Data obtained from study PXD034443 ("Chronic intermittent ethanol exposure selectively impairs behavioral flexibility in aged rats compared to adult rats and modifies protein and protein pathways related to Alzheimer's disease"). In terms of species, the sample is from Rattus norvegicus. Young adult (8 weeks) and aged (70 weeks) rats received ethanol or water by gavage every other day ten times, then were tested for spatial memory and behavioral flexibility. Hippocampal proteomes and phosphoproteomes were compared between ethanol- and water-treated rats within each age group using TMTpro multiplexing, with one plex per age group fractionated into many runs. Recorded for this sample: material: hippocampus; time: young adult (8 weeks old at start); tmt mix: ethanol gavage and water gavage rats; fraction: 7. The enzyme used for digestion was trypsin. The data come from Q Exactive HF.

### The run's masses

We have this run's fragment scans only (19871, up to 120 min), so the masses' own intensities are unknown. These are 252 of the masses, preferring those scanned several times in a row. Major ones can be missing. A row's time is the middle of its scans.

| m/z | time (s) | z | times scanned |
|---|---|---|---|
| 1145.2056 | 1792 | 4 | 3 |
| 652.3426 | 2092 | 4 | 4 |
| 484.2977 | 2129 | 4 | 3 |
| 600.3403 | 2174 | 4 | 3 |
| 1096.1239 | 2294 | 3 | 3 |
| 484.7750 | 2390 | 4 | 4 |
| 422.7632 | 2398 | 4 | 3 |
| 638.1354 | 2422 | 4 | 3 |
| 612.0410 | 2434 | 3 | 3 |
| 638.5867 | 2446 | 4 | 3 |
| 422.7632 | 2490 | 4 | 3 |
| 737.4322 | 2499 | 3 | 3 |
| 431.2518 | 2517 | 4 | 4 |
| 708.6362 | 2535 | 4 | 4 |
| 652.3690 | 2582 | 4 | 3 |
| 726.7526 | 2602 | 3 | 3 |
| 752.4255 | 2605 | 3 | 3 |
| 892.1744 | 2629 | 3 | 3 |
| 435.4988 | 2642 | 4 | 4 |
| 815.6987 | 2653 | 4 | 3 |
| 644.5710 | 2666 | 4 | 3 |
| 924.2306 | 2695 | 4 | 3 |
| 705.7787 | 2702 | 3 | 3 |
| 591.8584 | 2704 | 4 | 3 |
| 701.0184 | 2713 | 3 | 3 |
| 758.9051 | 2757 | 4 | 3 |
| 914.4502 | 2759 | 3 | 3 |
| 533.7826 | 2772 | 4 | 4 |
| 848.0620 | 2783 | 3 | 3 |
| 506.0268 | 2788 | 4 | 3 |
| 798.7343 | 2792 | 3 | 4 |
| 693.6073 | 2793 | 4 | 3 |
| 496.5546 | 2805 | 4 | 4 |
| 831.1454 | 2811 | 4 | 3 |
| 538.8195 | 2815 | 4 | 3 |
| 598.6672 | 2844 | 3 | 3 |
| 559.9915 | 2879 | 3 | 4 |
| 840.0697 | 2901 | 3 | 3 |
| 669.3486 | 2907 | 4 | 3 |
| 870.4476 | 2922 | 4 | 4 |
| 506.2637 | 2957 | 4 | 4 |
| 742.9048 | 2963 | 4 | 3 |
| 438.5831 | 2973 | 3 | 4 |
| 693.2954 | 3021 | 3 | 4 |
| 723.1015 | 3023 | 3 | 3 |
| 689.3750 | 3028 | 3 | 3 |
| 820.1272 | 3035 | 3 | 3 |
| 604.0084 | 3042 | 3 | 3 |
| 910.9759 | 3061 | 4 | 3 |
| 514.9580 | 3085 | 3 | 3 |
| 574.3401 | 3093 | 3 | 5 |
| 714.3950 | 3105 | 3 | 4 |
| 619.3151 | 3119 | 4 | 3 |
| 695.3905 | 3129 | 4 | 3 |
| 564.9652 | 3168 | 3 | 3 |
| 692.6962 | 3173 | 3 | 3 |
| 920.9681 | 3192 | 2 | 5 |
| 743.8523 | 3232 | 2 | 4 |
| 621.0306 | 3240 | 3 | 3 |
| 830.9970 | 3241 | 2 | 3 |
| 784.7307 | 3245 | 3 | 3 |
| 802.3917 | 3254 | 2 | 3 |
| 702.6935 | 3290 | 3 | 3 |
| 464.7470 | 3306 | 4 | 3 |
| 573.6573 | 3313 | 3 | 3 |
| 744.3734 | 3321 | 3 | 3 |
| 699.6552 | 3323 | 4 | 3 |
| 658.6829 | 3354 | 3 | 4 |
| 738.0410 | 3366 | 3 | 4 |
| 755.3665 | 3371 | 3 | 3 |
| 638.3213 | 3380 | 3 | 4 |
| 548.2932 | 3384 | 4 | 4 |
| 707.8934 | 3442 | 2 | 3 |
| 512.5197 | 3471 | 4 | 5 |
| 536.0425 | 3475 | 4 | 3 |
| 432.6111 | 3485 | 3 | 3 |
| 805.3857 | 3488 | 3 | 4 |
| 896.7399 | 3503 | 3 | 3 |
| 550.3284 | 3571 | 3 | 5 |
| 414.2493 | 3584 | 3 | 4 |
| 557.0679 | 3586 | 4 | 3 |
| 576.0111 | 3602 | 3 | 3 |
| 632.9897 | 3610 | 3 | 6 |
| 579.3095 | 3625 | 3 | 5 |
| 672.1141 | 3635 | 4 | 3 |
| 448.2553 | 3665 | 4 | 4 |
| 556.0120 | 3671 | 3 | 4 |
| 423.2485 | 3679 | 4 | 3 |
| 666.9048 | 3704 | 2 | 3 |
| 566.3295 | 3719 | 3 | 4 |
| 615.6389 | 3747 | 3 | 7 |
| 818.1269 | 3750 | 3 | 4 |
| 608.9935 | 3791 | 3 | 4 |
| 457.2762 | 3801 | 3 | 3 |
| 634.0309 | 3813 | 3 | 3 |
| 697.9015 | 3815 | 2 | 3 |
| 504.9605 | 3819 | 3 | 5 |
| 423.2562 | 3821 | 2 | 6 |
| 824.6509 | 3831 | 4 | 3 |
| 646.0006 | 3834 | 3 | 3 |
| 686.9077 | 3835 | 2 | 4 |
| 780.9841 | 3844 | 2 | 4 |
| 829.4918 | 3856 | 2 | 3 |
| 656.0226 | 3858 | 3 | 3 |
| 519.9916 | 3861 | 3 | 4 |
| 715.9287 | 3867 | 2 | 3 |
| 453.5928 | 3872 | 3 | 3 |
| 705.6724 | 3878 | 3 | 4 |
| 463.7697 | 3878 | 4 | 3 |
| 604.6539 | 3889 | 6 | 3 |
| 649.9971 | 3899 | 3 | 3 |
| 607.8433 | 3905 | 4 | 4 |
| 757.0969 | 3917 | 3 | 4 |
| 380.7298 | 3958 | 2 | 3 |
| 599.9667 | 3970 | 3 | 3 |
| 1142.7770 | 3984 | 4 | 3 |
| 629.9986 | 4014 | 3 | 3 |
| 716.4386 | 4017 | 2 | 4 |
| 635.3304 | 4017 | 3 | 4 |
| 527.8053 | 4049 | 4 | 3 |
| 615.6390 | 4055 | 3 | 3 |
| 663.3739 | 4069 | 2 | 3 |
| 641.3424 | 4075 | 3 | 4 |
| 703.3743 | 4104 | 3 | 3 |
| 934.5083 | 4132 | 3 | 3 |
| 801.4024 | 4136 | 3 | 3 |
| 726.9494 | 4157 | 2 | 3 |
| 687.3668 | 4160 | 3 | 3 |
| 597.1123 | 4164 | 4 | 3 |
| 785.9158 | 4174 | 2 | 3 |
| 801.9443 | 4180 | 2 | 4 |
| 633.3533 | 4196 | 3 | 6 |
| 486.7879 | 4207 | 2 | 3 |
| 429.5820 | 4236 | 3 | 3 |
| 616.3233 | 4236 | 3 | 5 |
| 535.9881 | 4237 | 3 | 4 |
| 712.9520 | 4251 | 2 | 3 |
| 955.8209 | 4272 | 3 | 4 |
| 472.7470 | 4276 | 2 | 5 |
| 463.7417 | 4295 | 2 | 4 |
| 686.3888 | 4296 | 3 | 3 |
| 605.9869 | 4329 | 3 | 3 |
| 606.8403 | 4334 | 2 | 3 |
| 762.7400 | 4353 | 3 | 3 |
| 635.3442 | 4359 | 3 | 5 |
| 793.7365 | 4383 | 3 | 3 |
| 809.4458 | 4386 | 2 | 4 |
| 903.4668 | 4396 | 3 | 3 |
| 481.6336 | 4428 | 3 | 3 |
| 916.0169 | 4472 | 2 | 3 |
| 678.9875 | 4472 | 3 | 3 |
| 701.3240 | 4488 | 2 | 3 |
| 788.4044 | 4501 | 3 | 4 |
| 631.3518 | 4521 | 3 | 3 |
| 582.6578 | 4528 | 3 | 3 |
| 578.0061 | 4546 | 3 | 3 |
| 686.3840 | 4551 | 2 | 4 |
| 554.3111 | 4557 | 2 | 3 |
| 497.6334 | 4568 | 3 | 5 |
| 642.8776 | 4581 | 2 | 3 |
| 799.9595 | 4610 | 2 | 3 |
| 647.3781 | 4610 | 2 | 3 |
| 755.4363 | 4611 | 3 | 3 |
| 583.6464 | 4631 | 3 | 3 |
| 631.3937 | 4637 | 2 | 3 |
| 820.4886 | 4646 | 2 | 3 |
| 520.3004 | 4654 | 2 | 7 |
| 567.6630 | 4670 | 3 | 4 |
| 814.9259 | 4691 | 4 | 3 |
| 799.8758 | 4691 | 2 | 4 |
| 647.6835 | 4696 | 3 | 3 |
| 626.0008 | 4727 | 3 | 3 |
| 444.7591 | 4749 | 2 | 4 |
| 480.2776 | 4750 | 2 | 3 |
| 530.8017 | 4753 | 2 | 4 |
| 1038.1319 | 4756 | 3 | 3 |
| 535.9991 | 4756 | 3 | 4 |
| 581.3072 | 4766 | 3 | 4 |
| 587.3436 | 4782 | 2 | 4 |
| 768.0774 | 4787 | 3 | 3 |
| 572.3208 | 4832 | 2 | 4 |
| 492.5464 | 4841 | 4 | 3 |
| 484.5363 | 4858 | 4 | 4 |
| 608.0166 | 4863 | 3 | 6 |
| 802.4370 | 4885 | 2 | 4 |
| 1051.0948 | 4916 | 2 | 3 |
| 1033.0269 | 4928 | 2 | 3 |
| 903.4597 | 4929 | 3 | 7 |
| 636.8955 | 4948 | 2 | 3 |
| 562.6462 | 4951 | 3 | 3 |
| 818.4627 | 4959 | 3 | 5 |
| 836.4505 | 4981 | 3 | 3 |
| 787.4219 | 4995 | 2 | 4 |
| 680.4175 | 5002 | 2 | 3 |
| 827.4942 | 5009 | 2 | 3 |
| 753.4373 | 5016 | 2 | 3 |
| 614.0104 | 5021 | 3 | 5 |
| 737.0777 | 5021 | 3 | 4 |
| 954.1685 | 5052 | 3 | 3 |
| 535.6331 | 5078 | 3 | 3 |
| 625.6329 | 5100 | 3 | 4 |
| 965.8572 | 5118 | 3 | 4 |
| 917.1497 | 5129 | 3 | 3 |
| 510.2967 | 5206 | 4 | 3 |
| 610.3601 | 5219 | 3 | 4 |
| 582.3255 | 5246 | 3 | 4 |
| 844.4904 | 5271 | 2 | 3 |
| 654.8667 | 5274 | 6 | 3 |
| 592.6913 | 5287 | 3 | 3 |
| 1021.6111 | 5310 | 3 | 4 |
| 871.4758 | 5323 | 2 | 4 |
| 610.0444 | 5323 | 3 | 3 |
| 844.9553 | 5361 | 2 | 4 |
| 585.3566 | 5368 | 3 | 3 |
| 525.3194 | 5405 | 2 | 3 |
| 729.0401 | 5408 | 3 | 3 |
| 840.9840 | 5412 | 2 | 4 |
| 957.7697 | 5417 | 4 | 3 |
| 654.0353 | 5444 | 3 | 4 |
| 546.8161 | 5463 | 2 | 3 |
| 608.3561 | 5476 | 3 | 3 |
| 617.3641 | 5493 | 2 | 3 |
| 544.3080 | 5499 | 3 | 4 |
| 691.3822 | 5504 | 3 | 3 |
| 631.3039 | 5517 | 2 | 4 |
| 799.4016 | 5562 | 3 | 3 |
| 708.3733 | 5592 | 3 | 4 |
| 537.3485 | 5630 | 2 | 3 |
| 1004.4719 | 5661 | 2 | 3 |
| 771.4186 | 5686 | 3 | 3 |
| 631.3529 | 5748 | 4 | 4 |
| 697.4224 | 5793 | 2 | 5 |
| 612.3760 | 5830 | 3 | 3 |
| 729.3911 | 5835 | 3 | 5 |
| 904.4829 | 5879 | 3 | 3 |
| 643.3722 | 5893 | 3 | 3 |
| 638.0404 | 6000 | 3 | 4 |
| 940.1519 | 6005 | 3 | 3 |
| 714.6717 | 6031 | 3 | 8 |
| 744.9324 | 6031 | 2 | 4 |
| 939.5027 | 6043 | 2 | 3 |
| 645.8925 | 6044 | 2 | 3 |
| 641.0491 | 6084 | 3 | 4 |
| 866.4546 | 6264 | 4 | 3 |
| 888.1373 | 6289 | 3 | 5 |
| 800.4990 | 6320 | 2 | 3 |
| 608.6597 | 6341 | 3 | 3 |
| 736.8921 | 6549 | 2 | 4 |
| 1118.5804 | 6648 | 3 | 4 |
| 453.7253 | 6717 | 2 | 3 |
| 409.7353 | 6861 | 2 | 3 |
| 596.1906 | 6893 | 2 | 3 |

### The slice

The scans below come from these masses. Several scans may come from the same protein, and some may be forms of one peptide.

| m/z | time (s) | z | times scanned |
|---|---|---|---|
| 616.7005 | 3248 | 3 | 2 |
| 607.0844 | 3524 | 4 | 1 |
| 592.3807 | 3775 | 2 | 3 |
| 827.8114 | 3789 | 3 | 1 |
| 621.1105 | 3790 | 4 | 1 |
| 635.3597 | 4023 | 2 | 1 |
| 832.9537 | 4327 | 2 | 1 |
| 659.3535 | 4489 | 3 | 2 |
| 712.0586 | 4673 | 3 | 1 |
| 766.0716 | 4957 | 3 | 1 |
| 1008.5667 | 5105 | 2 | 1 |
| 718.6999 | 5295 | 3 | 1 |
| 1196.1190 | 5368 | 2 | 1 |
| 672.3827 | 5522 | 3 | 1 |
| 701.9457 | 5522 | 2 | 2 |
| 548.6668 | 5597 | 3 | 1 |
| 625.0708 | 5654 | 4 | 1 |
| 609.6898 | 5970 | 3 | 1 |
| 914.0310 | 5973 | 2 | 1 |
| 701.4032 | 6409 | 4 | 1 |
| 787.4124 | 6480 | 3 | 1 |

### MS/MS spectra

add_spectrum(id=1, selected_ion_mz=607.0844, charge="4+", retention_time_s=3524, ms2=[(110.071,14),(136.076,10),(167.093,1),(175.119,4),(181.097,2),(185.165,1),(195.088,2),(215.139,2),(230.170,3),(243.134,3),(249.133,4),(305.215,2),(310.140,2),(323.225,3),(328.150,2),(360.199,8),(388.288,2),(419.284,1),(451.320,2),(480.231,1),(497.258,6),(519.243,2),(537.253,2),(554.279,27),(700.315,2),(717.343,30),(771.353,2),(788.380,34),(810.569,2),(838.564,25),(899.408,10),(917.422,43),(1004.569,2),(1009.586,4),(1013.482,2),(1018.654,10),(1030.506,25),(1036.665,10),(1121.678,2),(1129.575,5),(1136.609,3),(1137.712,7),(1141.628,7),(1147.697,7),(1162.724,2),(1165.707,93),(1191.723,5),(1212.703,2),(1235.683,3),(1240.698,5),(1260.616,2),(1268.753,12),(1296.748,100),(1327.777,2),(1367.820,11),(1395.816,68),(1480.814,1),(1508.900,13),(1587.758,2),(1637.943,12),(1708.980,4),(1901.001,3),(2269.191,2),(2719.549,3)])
Matched peaks:
175.119: y1 +R
360.199: y3 +GQ
497.258: y4 +H
249.133: y4++
554.279: y5 +G
717.343: y6 +Y
788.380: y7 +A
917.422: y8 +E
1030.506: y9 +I
1129.575: y10 +V
1260.616: y11 +M
1587.758: y14 +PTE
838.564: b2 +(tmtpro)-TK(tmtpro)
1036.665: b4 +PT
1165.707: b5 +E
1296.748: b6 +M
1395.816: b7 +V
1508.900: b8 +I
1637.943: b9 +E
1708.980: b10 +A
480.231: y4-NH3
537.253: y5-NH3
700.315: y6-NH3
771.353: y7-NH3
899.408: y8-H2O
1013.482: y9-NH3
1018.654: b4-H2O
1147.697: b5-H2O
810.569: a2
1137.712: a5
1268.753: a6
1367.820: a7
167.093: internal GH-CO
195.088: internal GH
215.139: internal IE-CO
243.134: internal IE
310.140: internal PTE-H2O
328.150: internal PTE
110.071: H immonium
136.076: Y immonium
305.215: whole tag
Putative peptide: (tmtpro)-TK(tmtpro)PTEMVIEAYGHGQR, probability 0.99
Source protein: Pyridoxal phosphate homeostasis protein (Plpbp, A0ABK0LN13)

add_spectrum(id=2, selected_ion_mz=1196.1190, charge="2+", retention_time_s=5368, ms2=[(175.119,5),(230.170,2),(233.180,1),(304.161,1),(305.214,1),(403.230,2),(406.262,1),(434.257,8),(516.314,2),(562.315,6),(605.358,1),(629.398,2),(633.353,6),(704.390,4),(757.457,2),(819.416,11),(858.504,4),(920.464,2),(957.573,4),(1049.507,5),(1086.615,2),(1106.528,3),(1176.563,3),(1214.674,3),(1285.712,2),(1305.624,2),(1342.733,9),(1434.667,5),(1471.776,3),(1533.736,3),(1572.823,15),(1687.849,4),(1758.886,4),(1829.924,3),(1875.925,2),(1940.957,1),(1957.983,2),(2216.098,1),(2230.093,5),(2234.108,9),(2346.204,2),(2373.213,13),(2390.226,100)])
Matched peaks:
175.119: y1 +R
304.161: y2 +E
403.230: y3 +V
516.314: y4 +L
629.398: y5 +L
757.457: y6 +Q
858.504: y7 +T
957.573: y8 +V
1086.615: y9 +E
1214.674: y10 +Q
1285.712: y11 +A
1342.733: y12 +G
1471.776: y13 +E
1572.823: y14 +T
1687.849: y15 +D
1758.886: y16 +A
1829.924: y17 +A
1957.983: y18 +Q
434.257: b1 +(tmtpro)-E
562.315: b2 +Q
633.353: b3 +A
704.390: b4 +A
819.416: b5 +D
920.464: b6 +T
1049.507: b7 +E
1106.528: b8 +G
1305.624: b10 +AQ
1434.667: b11 +E
1533.736: b12 +V
1875.925: b15 +TQL
1940.957: y18-NH3
406.262: a1
605.358: a3
305.214: whole tag
Putative peptide: (tmtpro)-EQAADTEGAQEVTQLLVER, probability 0.99
Source protein: AP-3 complex subunit delta-1 (Ap3d1, F7F0K5)

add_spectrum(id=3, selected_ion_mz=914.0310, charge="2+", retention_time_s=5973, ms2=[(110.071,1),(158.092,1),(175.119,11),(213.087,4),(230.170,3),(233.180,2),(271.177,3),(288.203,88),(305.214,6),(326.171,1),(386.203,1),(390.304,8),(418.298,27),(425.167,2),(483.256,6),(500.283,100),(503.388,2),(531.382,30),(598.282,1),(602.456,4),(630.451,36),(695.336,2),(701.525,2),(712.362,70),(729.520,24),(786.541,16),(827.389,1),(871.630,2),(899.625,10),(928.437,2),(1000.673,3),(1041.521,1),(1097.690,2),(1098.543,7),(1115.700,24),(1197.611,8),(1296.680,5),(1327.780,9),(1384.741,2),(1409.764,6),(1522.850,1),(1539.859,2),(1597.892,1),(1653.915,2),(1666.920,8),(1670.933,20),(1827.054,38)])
Matched peaks:
175.119: y1 +R
288.203: y2 +I
500.283: y4 +PD
712.362: y6 +PD
827.389: y7 +D
928.437: y8 +T
1041.521: y9 +I
1098.543: y10 +G
1197.611: y11 +V
1296.680: y12 +V
1409.764: y13 +L
418.298: b1 +(tmtpro)-L
531.382: b2 +L
630.451: b3 +V
729.520: b4 +V
786.541: b5 +G
899.625: b6 +I
1000.673: b7 +T
1115.700: b8 +D
1327.780: b10 +PD
1539.859: b12 +PD
158.092: y1-NH3
271.177: y2-NH3
386.203: y3-NH3
483.256: y4-NH3
598.282: y5-NH3
695.336: y6-NH3
1097.690: b8-H2O
390.304: a1
503.388: a2
602.456: a3
701.525: a4
871.630: a6
1827.054: parent
213.087: internal DP
326.171: internal PDI
425.167: internal DPDP
305.214: whole tag
Putative peptide: (tmtpro)-LLVVGITDPDPDIR, probability 0.99
Source protein: Serine/threonine-protein kinase mTOR (Mtor, P42346)

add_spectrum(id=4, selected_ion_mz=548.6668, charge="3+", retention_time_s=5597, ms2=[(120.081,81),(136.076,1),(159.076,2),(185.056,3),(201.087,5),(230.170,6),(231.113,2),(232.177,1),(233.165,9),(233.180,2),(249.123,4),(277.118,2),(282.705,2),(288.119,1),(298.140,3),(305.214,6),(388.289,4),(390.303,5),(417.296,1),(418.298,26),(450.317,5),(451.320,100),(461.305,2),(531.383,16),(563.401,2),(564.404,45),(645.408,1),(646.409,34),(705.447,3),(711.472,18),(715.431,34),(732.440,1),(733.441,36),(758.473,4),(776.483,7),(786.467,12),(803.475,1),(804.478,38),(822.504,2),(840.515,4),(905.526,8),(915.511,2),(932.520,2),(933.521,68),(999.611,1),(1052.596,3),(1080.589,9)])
Matched peaks:
451.320: y1 +K(tmtpro)
564.404: y2 +I
282.705: y2++
711.472: y3 +F
840.515: y4 +E
418.298: b1 +(tmtpro)-I
531.383: b2 +L
646.409: b3 +D
733.441: b4 +S
804.478: b5 +A
933.521: b6 +E
1080.589: b7 +F
822.504: y4-H2O
715.431: b4-H2O
786.467: b5-H2O
915.511: b6-H2O
390.303: a1
705.447: a4
776.483: a5
905.526: a6
1052.596: a7
159.076: internal SA
201.087: internal AE
249.123: internal EF-CO
277.118: internal EF
288.119: internal SAE
120.081: F immonium
305.214: whole tag
Putative peptide: (tmtpro)-ILDSAEFIK(tmtpro), probability 0.99
Source protein: General transcription factor II-I (Gtf2i, Q5U2Y1)

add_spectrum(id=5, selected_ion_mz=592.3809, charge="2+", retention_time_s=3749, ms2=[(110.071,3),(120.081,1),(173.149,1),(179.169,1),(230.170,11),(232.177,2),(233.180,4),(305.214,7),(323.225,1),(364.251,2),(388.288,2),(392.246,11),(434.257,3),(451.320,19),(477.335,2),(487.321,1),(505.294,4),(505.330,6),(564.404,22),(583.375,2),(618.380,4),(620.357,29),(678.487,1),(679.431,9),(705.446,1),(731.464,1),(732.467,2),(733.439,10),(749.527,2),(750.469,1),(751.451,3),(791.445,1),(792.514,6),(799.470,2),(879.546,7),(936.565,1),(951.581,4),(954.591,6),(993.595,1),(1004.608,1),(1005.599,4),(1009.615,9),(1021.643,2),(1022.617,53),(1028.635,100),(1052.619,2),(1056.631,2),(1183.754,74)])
Matched peaks: no assignments
Putative peptide: no peptide assigned

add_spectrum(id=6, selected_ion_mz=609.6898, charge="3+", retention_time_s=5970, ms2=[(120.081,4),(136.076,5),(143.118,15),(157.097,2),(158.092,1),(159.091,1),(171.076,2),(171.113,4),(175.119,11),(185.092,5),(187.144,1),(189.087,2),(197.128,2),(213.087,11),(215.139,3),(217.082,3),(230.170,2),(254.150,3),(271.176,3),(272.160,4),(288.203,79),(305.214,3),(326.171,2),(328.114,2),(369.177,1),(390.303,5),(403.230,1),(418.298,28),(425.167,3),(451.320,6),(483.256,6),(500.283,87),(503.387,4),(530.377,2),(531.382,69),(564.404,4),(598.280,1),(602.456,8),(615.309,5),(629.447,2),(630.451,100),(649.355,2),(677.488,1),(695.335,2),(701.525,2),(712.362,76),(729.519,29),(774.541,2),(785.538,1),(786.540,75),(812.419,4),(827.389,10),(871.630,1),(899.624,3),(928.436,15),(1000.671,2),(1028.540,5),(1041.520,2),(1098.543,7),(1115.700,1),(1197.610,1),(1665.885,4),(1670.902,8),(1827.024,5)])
Same neutral mass as scan 3, at another charge and at about the same time. Recurring here: that scan's y2, y4, y6, y7, y8, y9, y10 and y11.
Matched peaks:
175.119: y1 +R
288.203: y2 +I
403.230: y3 +D
500.283: y4 +P
615.309: y5 +D
712.362: y6 +P
827.389: y7 +D
928.436: y8 +T
1041.520: y9 +I
1098.543: y10 +G
1197.610: y11 +V
418.298: b1 +(tmtpro)-L
531.382: b2 +L
630.451: b3 +V
729.519: b4 +V
786.540: b5 +G
899.624: b6 +I
1000.671: b7 +T
1115.700: b8 +D
158.092: y1-NH3
271.176: y2-NH3
483.256: y4-NH3
598.280: y5-NH3
695.335: y6-NH3
390.303: a1
503.387: a2
602.456: a3
701.525: a4
871.630: a6
143.118: internal GI-CO
157.097: internal VG
171.113: internal GI
185.092: internal DP-CO
187.144: internal IT-CO
189.087: internal TD-CO
197.128: internal IT-H2O
213.087: internal DP
215.139: internal IT
217.082: internal TD
254.150: internal GIT-H2O
272.160: internal GIT
326.171: internal PDI
328.114: internal DPD
425.167: internal DPDP
305.214: whole tag
Putative peptide: (tmtpro)-LLVVGITDPDPDIR, probability 0.99
Source protein: Serine/threonine-protein kinase mTOR (Mtor, P42346)

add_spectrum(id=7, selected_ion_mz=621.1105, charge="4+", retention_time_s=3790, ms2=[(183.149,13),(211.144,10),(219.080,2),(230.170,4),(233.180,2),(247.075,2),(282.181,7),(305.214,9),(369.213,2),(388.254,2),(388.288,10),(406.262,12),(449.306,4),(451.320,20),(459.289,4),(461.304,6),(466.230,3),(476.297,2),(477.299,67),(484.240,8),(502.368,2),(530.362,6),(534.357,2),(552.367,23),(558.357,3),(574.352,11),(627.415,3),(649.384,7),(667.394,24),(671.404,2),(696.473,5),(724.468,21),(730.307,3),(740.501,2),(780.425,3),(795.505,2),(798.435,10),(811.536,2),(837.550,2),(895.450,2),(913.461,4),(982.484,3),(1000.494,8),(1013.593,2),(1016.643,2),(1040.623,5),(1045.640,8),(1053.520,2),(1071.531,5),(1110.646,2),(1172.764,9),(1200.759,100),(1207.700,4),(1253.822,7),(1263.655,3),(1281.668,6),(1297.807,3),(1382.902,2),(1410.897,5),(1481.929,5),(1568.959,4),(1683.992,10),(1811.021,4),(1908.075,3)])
Matched peaks:
451.320: y1 +K(tmtpro)
552.367: y2 +T
667.394: y3 +D
798.435: y4 +M
913.461: y5 +D
1000.494: y6 +S
1071.531: y7 +A
1281.668: y9 +PL
1811.021: y11 +PK(tmtpro)
1908.075: y12 +P
406.262: b1 +(tmtpro)-T
477.299: b2 +A
574.352: b3 +P
671.404: b4 +P
1200.759: b6 +PK(tmtpro)
1297.807: b7 +P
1410.897: b8 +L
1481.929: b9 +A
1568.959: b10 +S
1683.992: b11 +D
534.357: y2-H2O
649.384: y3-H2O
780.425: y4-H2O
895.450: y5-H2O
982.484: y6-H2O
1053.520: y7-H2O
1263.655: y9-H2O
459.289: b2-H2O
449.306: a2
1172.764: a6
1382.902: a8
183.149: internal PL-CO
211.144: internal PL
219.080: internal DM-CO
247.075: internal DM
282.181: internal PLA
369.213: internal PLAS
484.240: internal PLASD
502.368: internal PK(tmtpro)-CO
530.362: internal PK(tmtpro)
627.415: internal PPK(tmtpro)
724.468: internal PPPK(tmtpro)
740.501: internal PK(tmtpro)PL
811.536: internal PK(tmtpro)PLA
837.550: internal PPK(tmtpro)PL
305.214: whole tag
Putative peptide: (tmtpro)-TAPPPK(tmtpro)PLASDMDTK(tmtpro), probability 0.99
Source protein: RIMS binding protein 2 (Rimbp2, D4A2L1)

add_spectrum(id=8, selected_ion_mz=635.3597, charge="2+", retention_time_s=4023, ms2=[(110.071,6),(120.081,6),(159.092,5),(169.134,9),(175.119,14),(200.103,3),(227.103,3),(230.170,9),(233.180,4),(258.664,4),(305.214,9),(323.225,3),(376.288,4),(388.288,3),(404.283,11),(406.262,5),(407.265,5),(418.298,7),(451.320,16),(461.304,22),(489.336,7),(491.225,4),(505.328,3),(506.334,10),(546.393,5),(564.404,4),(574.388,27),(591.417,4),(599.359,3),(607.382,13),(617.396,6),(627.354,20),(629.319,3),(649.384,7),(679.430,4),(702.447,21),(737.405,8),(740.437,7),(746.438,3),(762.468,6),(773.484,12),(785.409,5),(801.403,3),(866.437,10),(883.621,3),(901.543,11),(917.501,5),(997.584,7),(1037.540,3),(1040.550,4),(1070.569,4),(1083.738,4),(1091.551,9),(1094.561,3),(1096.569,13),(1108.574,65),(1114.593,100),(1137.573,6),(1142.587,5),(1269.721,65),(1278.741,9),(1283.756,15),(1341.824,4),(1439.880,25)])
Matched peaks:
175.119: y1 +R
866.437: y8
404.283: b1 +(tmtpro)-V
461.304: b2 +G
649.384: b4 +ST
762.468: b5 +I
491.225: y4-NH3
376.288: a1
120.081: F immonium
305.214: whole tag
Putative peptide: (tmtpro)-VGSTIFGER, probability 0.90
Source protein: Pyridoxal phosphate homeostasis protein (Plpbp, A0ABK0LN13)
Looks chimeric with: (tmtpro)-LAQENGWGVM(ox)VSHR, charge 3, m/z 635.33; its peaks: b2 489.336, b3 617.396, b4 746.438, y7 801.403, b6 917.501

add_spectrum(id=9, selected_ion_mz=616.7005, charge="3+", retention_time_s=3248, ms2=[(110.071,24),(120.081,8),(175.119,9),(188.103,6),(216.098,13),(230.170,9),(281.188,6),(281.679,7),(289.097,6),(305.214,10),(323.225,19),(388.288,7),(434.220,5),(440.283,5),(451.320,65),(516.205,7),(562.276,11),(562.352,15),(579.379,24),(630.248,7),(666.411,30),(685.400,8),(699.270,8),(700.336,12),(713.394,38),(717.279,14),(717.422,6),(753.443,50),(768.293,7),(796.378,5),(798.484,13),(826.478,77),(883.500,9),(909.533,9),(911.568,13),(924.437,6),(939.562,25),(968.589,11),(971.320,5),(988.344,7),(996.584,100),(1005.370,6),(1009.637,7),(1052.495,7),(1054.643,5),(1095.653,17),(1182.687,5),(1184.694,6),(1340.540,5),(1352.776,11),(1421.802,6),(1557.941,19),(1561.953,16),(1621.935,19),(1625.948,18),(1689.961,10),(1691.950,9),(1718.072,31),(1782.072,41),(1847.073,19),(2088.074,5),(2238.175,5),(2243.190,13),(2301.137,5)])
Matched peaks:
451.320: y1 +K(tmtpro)
579.379: y2 +Q
666.411: y3 +S
753.443: y4 +S
909.533: y6 +GV
713.394: b7
826.478: b8 +L
939.562: b9 +L
996.584: b10 +G
1095.653: b11 +V
1182.687: b12 +S
562.352: y2-NH3
281.679: y2-NH3++
685.400: a7
798.484: a8
911.568: a9
968.589: a10
188.103: internal SQ-CO
216.098: internal SQ
305.214: whole tag
Putative peptide: TTRPTGVLLGVSSQK(tmtpro), probability 0.99
Source protein: Laminin subunit alpha 2 (Lama2, A0A8I5ZPP7)

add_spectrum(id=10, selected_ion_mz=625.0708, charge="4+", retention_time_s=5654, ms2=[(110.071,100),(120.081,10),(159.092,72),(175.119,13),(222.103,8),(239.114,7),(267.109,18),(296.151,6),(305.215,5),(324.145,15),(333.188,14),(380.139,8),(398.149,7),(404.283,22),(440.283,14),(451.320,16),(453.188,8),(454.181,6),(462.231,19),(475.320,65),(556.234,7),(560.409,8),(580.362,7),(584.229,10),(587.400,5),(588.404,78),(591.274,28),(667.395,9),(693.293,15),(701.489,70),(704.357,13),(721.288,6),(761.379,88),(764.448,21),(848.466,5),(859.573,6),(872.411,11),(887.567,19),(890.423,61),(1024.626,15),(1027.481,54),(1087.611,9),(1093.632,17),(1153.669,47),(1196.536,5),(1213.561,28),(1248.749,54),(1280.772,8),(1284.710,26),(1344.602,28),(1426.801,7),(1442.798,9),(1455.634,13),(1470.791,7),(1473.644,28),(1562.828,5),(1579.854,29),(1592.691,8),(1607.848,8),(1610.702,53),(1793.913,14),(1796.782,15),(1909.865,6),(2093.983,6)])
Matched peaks:
175.119: y1 +R
333.188: y3 +AS
462.231: y4 +E
591.274: y5 +E
704.357: y6 +L
761.379: y7 +G
890.423: y8 +E
1027.481: y9 +H
1213.561: y10 +W
1344.602: y11 +M
1473.644: y12 +E
1610.702: y13 +H
1796.782: y14 +W
1909.865: y15 +L
2093.983: y17 +AI
404.283: b1 +(tmtpro)-V
475.320: b2 +A
588.404: b3 +I
701.489: b4 +L
887.567: b5 +W
1024.626: b6 +H
1153.669: b7 +E
1284.710: b8 +M
1470.791: b9 +W
1607.848: b10 +H
1793.913: b12 +EG
872.411: y8-H2O
1196.536: y10-NH3
1455.634: y12-H2O
1592.691: y13-H2O
560.409: a3
859.573: a5
1442.798: a9
1579.854: a10
239.114: internal HE-CO
267.109: internal HE
296.151: internal WH-CO
324.145: internal WH
380.139: internal HEM-H2O
398.149: internal HEM
453.188: internal WHE
584.229: internal WHEM
110.071: H immonium
159.092: W immonium
305.215: whole tag
Putative peptide: (tmtpro)-VAILWHEMWHEGLEEASR, probability 0.99
Source protein: Serine/threonine-protein kinase mTOR (Mtor, P42346)

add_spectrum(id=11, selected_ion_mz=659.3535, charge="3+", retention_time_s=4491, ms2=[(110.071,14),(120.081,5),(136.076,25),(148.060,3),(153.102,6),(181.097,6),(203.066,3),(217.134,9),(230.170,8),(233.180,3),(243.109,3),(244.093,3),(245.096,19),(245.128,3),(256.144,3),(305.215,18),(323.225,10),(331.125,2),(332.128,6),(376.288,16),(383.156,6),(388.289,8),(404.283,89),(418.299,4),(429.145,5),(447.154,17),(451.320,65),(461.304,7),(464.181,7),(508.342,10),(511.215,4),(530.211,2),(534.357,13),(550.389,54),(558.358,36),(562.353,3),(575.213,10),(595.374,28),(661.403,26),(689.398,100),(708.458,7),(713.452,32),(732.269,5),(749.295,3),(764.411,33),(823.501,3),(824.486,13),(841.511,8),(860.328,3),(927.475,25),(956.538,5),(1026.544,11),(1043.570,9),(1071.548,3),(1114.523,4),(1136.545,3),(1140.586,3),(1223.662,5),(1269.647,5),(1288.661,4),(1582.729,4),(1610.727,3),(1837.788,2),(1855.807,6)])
Matched peaks:
451.320: y1 +K(tmtpro)
550.389: y2 +V
713.452: y3 +Y
841.511: y4 +Q
956.538: y5 +D
1043.570: y6 +S
404.283: b1 +(tmtpro)-V
558.358: b3 +PG
689.398: b4 +M
823.501: y4-H2O
824.486: y4-NH3
1026.544: y6-NH3
1223.662: y8-CH4SO
1269.647: y8-H2O
1071.548: b8-CH4SO
376.288: a1
661.403: a4
203.066: internal SD
244.093: internal DQ
245.096: internal PM(ox)
331.125: internal SDQ
332.128: internal PM(ox)S
447.154: internal PM(ox)SD
530.211: internal PGMPM(ox)
575.213: internal PM(ox)SDQ
136.076: Y immonium
305.215: whole tag
Putative peptide: (tmtpro)-VPGMPM(ox)SDQYVK(tmtpro), probability 0.99
Source protein: AP-3 complex subunit delta-1 (Ap3d1, F7F0K5)

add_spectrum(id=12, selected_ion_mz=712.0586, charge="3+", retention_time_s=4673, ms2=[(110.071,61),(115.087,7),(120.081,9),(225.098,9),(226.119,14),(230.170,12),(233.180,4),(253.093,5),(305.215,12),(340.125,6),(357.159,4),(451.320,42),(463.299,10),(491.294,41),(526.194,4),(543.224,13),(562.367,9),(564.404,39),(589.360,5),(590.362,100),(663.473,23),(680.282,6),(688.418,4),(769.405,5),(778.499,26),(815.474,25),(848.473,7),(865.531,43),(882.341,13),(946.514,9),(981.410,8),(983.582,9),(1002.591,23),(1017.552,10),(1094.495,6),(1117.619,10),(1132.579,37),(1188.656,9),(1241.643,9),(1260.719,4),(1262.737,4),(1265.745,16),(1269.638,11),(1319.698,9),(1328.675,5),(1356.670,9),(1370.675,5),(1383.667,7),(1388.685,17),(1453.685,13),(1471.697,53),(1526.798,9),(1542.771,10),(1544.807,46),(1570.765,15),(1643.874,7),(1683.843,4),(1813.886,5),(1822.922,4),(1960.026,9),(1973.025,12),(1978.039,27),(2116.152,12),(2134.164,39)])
Matched peaks:
451.320: y1 +K(tmtpro)
564.404: y2 +L
663.473: y3 +V
778.499: y4 +D
865.531: y5 +S
1002.591: y6 +H
1117.619: y7 +D
1188.656: y8 +A
1319.698: y9 +M
1544.807: y11 +PQ
1643.874: y12 +V
491.294: b1 +(tmtpro)-W
590.362: b2 +V
815.474: b4 +PQ
946.514: b5 +M
1017.552: b6 +A
1132.579: b7 +D
1269.638: b8 +H
1356.670: b9 +S
1471.697: b10 +D
1570.765: b11 +V
1683.843: b12 +L
1526.798: y11-H2O
1453.685: b10-H2O
463.299: a1
562.367: a2
1241.643: a8
1328.675: a9
1542.771: a11
2134.164: parent
225.098: internal HS
226.119: internal PQ
253.093: internal DH
340.125: internal DHS
357.159: internal PQM
543.224: internal PQMAD
680.282: internal PQMADH
110.071: H immonium
305.215: whole tag
Putative peptide: (tmtpro)-WVPQMADHSDVLK(tmtpro), probability 0.99
Source protein: Hydroxymethylglutaryl-CoA lyase, mitochondrial (Hmgcl, P97519)

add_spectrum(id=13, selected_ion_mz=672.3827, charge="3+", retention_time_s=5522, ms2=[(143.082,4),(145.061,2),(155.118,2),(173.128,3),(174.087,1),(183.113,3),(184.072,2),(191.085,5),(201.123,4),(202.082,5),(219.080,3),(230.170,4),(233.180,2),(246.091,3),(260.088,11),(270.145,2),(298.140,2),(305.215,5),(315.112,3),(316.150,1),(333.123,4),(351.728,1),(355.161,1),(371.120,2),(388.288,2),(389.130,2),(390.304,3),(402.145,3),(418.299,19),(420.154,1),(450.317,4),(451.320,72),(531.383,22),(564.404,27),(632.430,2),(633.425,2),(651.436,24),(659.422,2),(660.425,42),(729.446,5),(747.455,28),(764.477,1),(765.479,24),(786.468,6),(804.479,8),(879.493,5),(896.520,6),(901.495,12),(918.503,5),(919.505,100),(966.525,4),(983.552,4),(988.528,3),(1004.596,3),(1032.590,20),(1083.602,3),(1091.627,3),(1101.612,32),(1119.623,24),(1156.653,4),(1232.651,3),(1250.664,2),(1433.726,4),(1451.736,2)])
Matched peaks:
451.320: y1 +K(tmtpro)
564.404: y2 +I
651.436: y3 +S
765.479: y4 +N
896.520: y5 +M
983.552: y6 +S
418.299: b1 +(tmtpro)-L
531.383: b2 +L
660.425: b3 +E
747.455: b4 +S
804.479: b5 +G
919.505: b6 +D
1032.590: b7 +L
1119.623: b8 +S
1250.664: b9 +M
1451.736: b11 +NS
633.425: y3-H2O
879.493: y5-NH3
966.525: y6-NH3
729.446: b4-H2O
786.468: b5-H2O
901.495: b6-H2O
1101.612: b8-H2O
1232.651: b9-H2O
1433.726: b11-H2O
390.304: a1
632.430: a3
1004.596: a7
1091.627: a8
145.061: internal SG
173.128: internal LS-CO
174.087: internal NS-CO
183.113: internal LS-H2O
184.072: internal NS-H2O
191.085: internal SM-CO
201.123: internal LS
202.082: internal NS
219.080: internal SM
246.091: internal MN
260.088: internal SGD
298.140: internal DLS-H2O
315.112: internal SMN-H2O
316.150: internal DLS
333.123: internal SMN
389.130: internal ESGD
420.154: internal SMNS
305.215: whole tag
Putative peptide: (tmtpro)-LLESGDLSMNSIK(tmtpro), probability 0.99
Source protein: AP-3 complex subunit delta-1 (Ap3d1, F7F0K5)

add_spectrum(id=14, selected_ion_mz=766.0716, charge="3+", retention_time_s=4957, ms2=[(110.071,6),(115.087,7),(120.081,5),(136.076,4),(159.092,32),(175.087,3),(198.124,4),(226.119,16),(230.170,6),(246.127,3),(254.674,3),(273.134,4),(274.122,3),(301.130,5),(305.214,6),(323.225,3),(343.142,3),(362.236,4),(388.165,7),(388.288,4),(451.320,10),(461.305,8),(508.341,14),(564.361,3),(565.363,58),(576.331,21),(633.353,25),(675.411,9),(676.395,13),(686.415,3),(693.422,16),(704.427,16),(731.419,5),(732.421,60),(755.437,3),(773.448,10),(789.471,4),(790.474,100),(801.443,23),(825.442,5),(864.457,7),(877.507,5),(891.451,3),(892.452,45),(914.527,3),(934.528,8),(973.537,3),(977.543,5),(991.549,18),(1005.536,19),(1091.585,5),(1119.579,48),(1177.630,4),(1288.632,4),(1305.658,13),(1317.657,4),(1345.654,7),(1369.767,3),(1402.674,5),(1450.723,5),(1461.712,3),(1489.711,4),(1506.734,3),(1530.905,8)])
Matched peaks:
451.320: y1 +K(tmtpro)
508.341: y2 +G
254.674: y2++
565.363: y3 +G
693.422: y4 +Q
790.474: y5 +P
877.507: y6 +S
934.528: y7 +G
991.549: y8 +G
1177.630: y9 +W
362.236: b1 +(tmtpro)-G
461.305: b2 +V
576.331: b3 +D
633.353: b4 +G
732.421: b5 +V
892.452: b6 +C(cam)
1005.536: b7 +L
1119.579: b8 +N
1305.658: b9 +W
1506.734: b12 +GGS
675.411: y4-H2O
676.395: y4-NH3
773.448: y5-NH3
973.537: y8-H2O
1288.632: b9-NH3
1345.654: b10-NH3
1402.674: b11-NH3
1489.711: b12-NH3
704.427: a5
864.457: a6
977.543: a7
1091.585: a8
198.124: internal PQ-CO
226.119: internal PQ
246.127: internal C(cam)L-CO
273.134: internal NW-CO
274.122: internal C(cam)L
301.130: internal NW
388.165: internal C(cam)LN
159.092: W immonium
305.214: whole tag
Putative peptide: (tmtpro)-GVDGVC(cam)LNWGGSPQGGK(tmtpro), probability 0.99
Source protein: Pre-B-cell leukemia transcription factor-interacting protein 1 (Pbxip1, A2VD12)

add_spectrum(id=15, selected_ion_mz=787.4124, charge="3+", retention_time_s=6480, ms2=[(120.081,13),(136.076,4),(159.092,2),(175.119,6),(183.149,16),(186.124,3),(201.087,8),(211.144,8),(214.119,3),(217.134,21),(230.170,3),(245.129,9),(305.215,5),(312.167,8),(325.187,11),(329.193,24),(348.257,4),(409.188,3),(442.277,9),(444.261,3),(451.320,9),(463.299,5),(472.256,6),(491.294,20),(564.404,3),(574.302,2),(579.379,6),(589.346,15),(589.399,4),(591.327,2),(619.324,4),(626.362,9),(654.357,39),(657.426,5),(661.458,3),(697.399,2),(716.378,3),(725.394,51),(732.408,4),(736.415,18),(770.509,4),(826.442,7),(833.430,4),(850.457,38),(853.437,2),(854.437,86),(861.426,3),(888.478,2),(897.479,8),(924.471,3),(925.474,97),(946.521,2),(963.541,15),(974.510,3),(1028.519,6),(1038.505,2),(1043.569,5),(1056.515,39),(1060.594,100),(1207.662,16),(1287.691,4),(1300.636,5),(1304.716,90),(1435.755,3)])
Matched peaks:
175.119: y1 +R
329.193: y3 +PG
442.277: y4 +L
589.346: y5 +F
736.415: y6 +F
850.457: y7 +N
963.541: y8 +L
1060.594: y9 +P
1207.662: y10 +F
1304.716: y11 +P
1435.755: y12 +M
491.294: b1 +(tmtpro)-W
654.357: b2 +Y
725.394: b3 +A
854.437: b4 +E
925.474: b5 +A
1056.515: b6 +M
1300.636: b8 +PF
312.167: y3-NH3
833.430: y7-NH3
946.521: y8-NH3
1043.569: y9-NH3
1287.691: y11-NH3
1038.505: b6-H2O
463.299: a1
626.362: a2
697.399: a3
826.442: a4
897.479: a5
1028.519: a6
183.149: internal PL-CO
201.087: internal AE
211.144: internal PL
217.134: internal PF-CO
245.129: internal PF
325.187: internal PLN
409.188: internal NFF
472.256: internal FPLN
619.324: internal PLNFF
716.378: internal PFPLNF
732.408: internal PLNFFL
120.081: F immonium
136.076: Y immonium
159.092: W immonium
305.215: whole tag
Putative peptide: (tmtpro)-WYAEAMPFPLNFFLPGR, probability 0.99
Source protein: Metaxin-1 (Mtx1, A0A0G2JU49)

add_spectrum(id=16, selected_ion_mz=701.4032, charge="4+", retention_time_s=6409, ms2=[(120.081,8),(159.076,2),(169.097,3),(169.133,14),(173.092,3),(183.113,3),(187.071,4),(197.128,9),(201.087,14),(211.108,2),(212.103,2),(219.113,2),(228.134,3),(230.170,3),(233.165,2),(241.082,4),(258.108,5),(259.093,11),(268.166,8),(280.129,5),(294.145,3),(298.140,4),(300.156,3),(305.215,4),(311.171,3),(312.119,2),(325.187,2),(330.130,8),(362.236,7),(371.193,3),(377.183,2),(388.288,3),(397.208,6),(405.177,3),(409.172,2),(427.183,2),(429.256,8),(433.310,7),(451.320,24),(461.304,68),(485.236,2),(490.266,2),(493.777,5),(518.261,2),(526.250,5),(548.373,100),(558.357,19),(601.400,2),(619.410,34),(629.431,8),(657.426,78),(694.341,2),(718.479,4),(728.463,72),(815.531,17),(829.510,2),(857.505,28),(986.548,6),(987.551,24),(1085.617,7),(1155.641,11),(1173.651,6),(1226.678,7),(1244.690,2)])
Matched peaks:
451.320: y1 +K(tmtpro)
548.373: y2 +P
619.410: y3 +A
718.479: y4 +V
815.531: y5 +P
362.236: b1 +(tmtpro)-G
461.304: b2 +V
558.357: b3 +P
657.426: b4 +V
728.463: b5 +A
857.505: b6 +E
986.548: b7 +E
1085.617: b8 +V
601.400: y3-H2O
433.310: a2
629.431: a4
829.510: a6
159.076: internal SA
169.097: internal AP
169.133: internal VP-CO
173.092: internal AE-CO
187.071: internal GE
197.128: internal VP
201.087: internal AE
212.103: internal NP
219.113: internal FA
228.134: internal LN
241.082: internal EE-H2O
258.108: internal AGE
259.093: internal EE
268.166: internal PVA
300.156: internal VAE
311.171: internal NPV
312.119: internal AEE-H2O
325.187: internal LNP
330.130: internal AEE
371.193: internal AGEL
397.208: internal PVAE
405.177: internal FAGE
526.250: internal PVAEE
120.081: F immonium
305.215: whole tag
Putative peptide: (tmtpro)-GVPVAEEVSALFAGELNPVAPK(tmtpro), probability 0.99
Source protein: AP-3 complex subunit delta-1 (Ap3d1, F7F0K5)

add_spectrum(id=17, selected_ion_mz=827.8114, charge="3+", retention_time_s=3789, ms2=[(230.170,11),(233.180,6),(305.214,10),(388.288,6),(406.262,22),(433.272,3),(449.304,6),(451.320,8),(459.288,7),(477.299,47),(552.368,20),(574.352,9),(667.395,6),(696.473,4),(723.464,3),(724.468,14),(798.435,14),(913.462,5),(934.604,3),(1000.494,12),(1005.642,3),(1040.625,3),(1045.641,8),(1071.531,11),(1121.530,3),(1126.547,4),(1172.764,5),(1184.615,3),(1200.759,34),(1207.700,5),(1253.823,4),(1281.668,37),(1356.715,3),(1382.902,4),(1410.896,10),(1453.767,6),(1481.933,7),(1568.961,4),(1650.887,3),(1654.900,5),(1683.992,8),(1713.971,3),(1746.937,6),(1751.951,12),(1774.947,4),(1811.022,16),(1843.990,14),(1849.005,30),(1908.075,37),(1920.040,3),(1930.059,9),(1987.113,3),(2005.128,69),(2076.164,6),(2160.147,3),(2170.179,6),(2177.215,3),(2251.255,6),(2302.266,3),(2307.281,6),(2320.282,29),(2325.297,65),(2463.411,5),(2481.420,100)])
The same neutral mass as scan 7, at another charge and at about the same time. The peaks in common include that scan's y3, y4, y5, y6, y7, y9, y11 and y12.
Matched peaks:
451.320: y1 +K(tmtpro)
552.368: y2 +T
667.395: y3 +D
798.435: y4 +M
913.462: y5 +D
1000.494: y6 +S
1071.531: y7 +A
1184.615: y8 +L
1281.668: y9 +P
1713.971: y10 +K(tmtpro)
1811.022: y11 +P
1908.075: y12 +P
2005.128: y13 +P
2076.164: y14 +A
406.262: b1 +(tmtpro)-T
477.299: b2 +A
574.352: b3 +P
1200.759: b6 +PPK(tmtpro)
1410.896: b8 +PL
1481.933: b9 +A
1568.961: b10 +S
1683.992: b11 +D
1930.059: b13 +MD
1987.113: y13-H2O
459.288: b2-H2O
449.304: a2
1172.764: a6
1382.902: a8
2481.420: parent
724.468: internal PPPK(tmtpro)
934.604: internal PPPK(tmtpro)PL
305.214: whole tag
Putative peptide: (tmtpro)-TAPPPK(tmtpro)PLASDMDTK(tmtpro), probability 0.99
Source protein: RIMS binding protein 2 (Rimbp2, D4A2L1)

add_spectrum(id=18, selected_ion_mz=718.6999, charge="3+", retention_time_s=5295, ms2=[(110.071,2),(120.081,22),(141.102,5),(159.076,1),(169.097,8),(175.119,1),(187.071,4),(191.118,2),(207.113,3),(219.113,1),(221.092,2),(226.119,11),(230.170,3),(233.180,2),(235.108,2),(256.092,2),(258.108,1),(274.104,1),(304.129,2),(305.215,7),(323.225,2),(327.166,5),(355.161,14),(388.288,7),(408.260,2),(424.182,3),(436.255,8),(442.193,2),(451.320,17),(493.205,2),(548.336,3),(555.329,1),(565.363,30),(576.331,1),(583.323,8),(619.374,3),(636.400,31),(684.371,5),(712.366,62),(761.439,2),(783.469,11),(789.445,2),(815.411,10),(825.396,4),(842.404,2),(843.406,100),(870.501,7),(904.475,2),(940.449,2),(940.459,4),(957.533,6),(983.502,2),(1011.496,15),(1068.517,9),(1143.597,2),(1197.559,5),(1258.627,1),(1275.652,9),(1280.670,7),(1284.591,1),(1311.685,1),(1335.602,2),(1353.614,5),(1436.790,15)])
Matched peaks: no assignments
Putative peptide: no confident match

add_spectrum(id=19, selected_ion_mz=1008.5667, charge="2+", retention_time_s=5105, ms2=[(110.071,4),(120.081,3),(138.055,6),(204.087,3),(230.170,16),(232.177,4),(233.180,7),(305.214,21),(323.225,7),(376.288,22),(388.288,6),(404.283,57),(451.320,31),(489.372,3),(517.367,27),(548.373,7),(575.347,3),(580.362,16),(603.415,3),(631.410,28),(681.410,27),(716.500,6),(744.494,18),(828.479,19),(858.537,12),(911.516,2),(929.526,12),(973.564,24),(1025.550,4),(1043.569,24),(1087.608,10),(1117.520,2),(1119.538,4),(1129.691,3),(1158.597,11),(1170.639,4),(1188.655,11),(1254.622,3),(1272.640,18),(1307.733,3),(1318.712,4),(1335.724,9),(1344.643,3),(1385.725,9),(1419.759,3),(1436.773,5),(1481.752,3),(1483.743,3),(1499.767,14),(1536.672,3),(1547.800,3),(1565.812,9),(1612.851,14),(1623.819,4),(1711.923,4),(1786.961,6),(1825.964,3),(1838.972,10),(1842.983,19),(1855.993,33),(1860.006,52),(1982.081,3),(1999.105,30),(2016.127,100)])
Matched peaks:
451.320: y1 +K(tmtpro)
580.362: y2 +E
681.410: y3 +T
828.479: y4 +F
929.526: y5 +T
1043.569: y6 +N
1158.597: y7 +D
1272.640: y8 +N
1385.725: y9 +L
1499.767: y10 +N
1612.851: y11 +I
404.283: b1 +(tmtpro)-V
517.367: b2 +I
631.410: b3 +N
744.494: b4 +L
858.537: b5 +N
973.564: b6 +D
1087.608: b7 +N
1188.655: b8 +T
1335.724: b9 +F
1436.773: b10 +T
1565.812: b11 +E
911.516: y5-H2O
1025.550: y6-H2O
1254.622: y8-H2O
1481.752: y10-H2O
1170.639: b8-H2O
1547.800: b11-H2O
376.288: a1
489.372: a2
603.415: a3
716.500: a4
1307.733: a9
2016.127: parent
120.081: F immonium
305.214: whole tag
Putative peptide: (tmtpro)-VINLNDNTFTEK(tmtpro), probability 0.99
Source protein: Ran GTPase-activating protein 1 (Rangap1, A0A0G2K5R3)

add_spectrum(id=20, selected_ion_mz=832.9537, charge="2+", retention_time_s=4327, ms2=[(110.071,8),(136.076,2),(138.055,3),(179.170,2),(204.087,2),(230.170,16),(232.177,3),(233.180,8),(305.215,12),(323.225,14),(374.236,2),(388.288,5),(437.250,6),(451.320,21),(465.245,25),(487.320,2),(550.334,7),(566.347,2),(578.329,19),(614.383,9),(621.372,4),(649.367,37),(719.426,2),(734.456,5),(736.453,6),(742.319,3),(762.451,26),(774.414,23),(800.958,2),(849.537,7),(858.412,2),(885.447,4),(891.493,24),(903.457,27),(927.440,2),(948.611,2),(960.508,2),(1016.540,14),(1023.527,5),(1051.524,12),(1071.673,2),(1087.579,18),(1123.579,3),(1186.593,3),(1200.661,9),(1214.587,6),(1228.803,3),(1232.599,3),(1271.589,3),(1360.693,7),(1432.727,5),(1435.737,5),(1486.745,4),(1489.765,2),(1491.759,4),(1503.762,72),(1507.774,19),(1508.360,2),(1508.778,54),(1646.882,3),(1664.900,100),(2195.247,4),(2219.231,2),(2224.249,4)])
Matched peaks:
451.320: y1 +K(tmtpro)
614.383: y2 +Y
774.414: y3 +C(cam)
903.457: y4 +E
1016.540: y5 +I
1087.579: y6 +A
1200.661: y7 +I
465.245: b1 +(tmtpro)-C(cam)
578.329: b2 +I
649.367: b3 +A
762.451: b4 +I
891.493: b5 +E
1051.524: b6 +C(cam)
1214.587: b7 +Y
885.447: y4-H2O
437.250: a1
550.334: a2
621.372: a3
734.456: a4
1023.527: a6
1186.593: a7
1664.900: parent
136.076: Y immonium
305.215: whole tag
Putative peptide: (tmtpro)-C(cam)IAIEC(cam)YK(tmtpro), probability 0.99
Source protein: 3-dehydrosphinganine reductase (Kdsr, A0A8I6AMK1)

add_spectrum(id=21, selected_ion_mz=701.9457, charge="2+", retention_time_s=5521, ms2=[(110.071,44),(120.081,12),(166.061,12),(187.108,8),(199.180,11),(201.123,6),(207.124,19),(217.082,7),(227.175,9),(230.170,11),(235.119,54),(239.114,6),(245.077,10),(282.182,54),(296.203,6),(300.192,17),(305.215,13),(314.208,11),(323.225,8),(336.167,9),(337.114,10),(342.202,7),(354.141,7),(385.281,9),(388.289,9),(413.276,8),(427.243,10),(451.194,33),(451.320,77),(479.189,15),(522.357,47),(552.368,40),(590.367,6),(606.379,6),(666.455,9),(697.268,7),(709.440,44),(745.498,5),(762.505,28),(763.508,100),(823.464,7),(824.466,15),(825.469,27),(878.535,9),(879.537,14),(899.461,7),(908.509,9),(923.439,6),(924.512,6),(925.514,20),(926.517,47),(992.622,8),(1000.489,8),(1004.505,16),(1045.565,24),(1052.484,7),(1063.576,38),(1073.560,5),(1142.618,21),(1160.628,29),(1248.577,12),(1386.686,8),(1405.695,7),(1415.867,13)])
Matched peaks:
451.320: y1 +K(tmtpro)
552.368: y2 +T
762.505: y4 +PL
187.108: b2 +VS
300.192: b3 +I
413.276: b4 +I
282.182: b3-H2O
385.281: a4
305.215: whole tag
Putative peptide: VSIILDPLTK(tmtpro), probability 0.99
Source protein: NADH-ubiquinone oxidoreductase chain 4 (Mt-nd4, P05508)

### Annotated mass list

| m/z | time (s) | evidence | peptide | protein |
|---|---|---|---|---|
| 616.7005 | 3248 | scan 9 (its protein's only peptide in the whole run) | TTRPTGVLLGVSSQK(tmtpro) | Lama2 (rests on one peptide) |
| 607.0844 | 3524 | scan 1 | (tmtpro)-TK(tmtpro)PTEMVIEAYGHGQR | Plpbp |
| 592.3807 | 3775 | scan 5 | unassigned | - |
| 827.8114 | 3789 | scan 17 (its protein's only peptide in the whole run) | (tmtpro)-TAPPPK(tmtpro)PLASDMDTK(tmtpro) | Rimbp2 (rests on one peptide) |
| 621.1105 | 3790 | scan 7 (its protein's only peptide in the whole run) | (tmtpro)-TAPPPK(tmtpro)PLASDMDTK(tmtpro) | Rimbp2 (rests on one peptide) |
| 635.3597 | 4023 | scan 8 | (tmtpro)-VGSTIFGER | Plpbp |
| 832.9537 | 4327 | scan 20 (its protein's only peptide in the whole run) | (tmtpro)-C(cam)IAIEC(cam)YK(tmtpro) | Kdsr (rests on one peptide) |
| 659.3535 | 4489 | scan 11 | (tmtpro)-VPGMPM(ox)SDQYVK(tmtpro) | Ap3d1 |
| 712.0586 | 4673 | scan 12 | (tmtpro)-WVPQMADHSDVLK(tmtpro) | Hmgcl |
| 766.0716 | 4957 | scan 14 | (tmtpro)-GVDGVC(cam)LNWGGSPQGGK(tmtpro) | Pbxip1 |
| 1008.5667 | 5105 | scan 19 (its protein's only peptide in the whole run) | (tmtpro)-VINLNDNTFTEK(tmtpro) | Rangap1 (rests on one peptide) |
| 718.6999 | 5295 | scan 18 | unassigned | - |
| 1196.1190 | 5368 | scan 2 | (tmtpro)-EQAADTEGAQEVTQLLVER | Ap3d1 |
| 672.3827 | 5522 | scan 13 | (tmtpro)-LLESGDLSMNSIK(tmtpro) | Ap3d1 |
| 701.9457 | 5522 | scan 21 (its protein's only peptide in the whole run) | VSIILDPLTK(tmtpro) | Mt-nd4 (rests on one peptide) |
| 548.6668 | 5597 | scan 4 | (tmtpro)-ILDSAEFIK(tmtpro) | Gtf2i |
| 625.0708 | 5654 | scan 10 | (tmtpro)-VAILWHEMWHEGLEEASR | Mtor |
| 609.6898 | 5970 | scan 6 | (tmtpro)-LLVVGITDPDPDIR | Mtor |
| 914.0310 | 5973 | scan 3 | (tmtpro)-LLVVGITDPDPDIR | Mtor |
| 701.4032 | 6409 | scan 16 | (tmtpro)-GVPVAEEVSALFAGELNPVAPK(tmtpro) | Ap3d1 |
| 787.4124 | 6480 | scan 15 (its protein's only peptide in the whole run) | (tmtpro)-WYAEAMPFPLNFFLPGR | Mtx1 (rests on one peptide) |

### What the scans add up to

- Scans 1 and 8: 2 peptides of Pyridoxal phosphate homeostasis protein (Plpbp, A0ABK0LN13). These scans cover residues 48-63 and 264-272 of its 297 residues.
- Scans 2, 11, 13 and 16: 4 peptides of AP-3 complex subunit delta-1 (Ap3d1, F7F0K5). These scans cover residues 538-556, 589-610, 715-726 and 1112-1124 of its 1204 residues.
- Scans 3, 6 and 10: 2 peptides of Serine/threonine-protein kinase mTOR (Mtor, P42346). These scans cover residues 659-672 and 2019-2036 of its 2549 residues.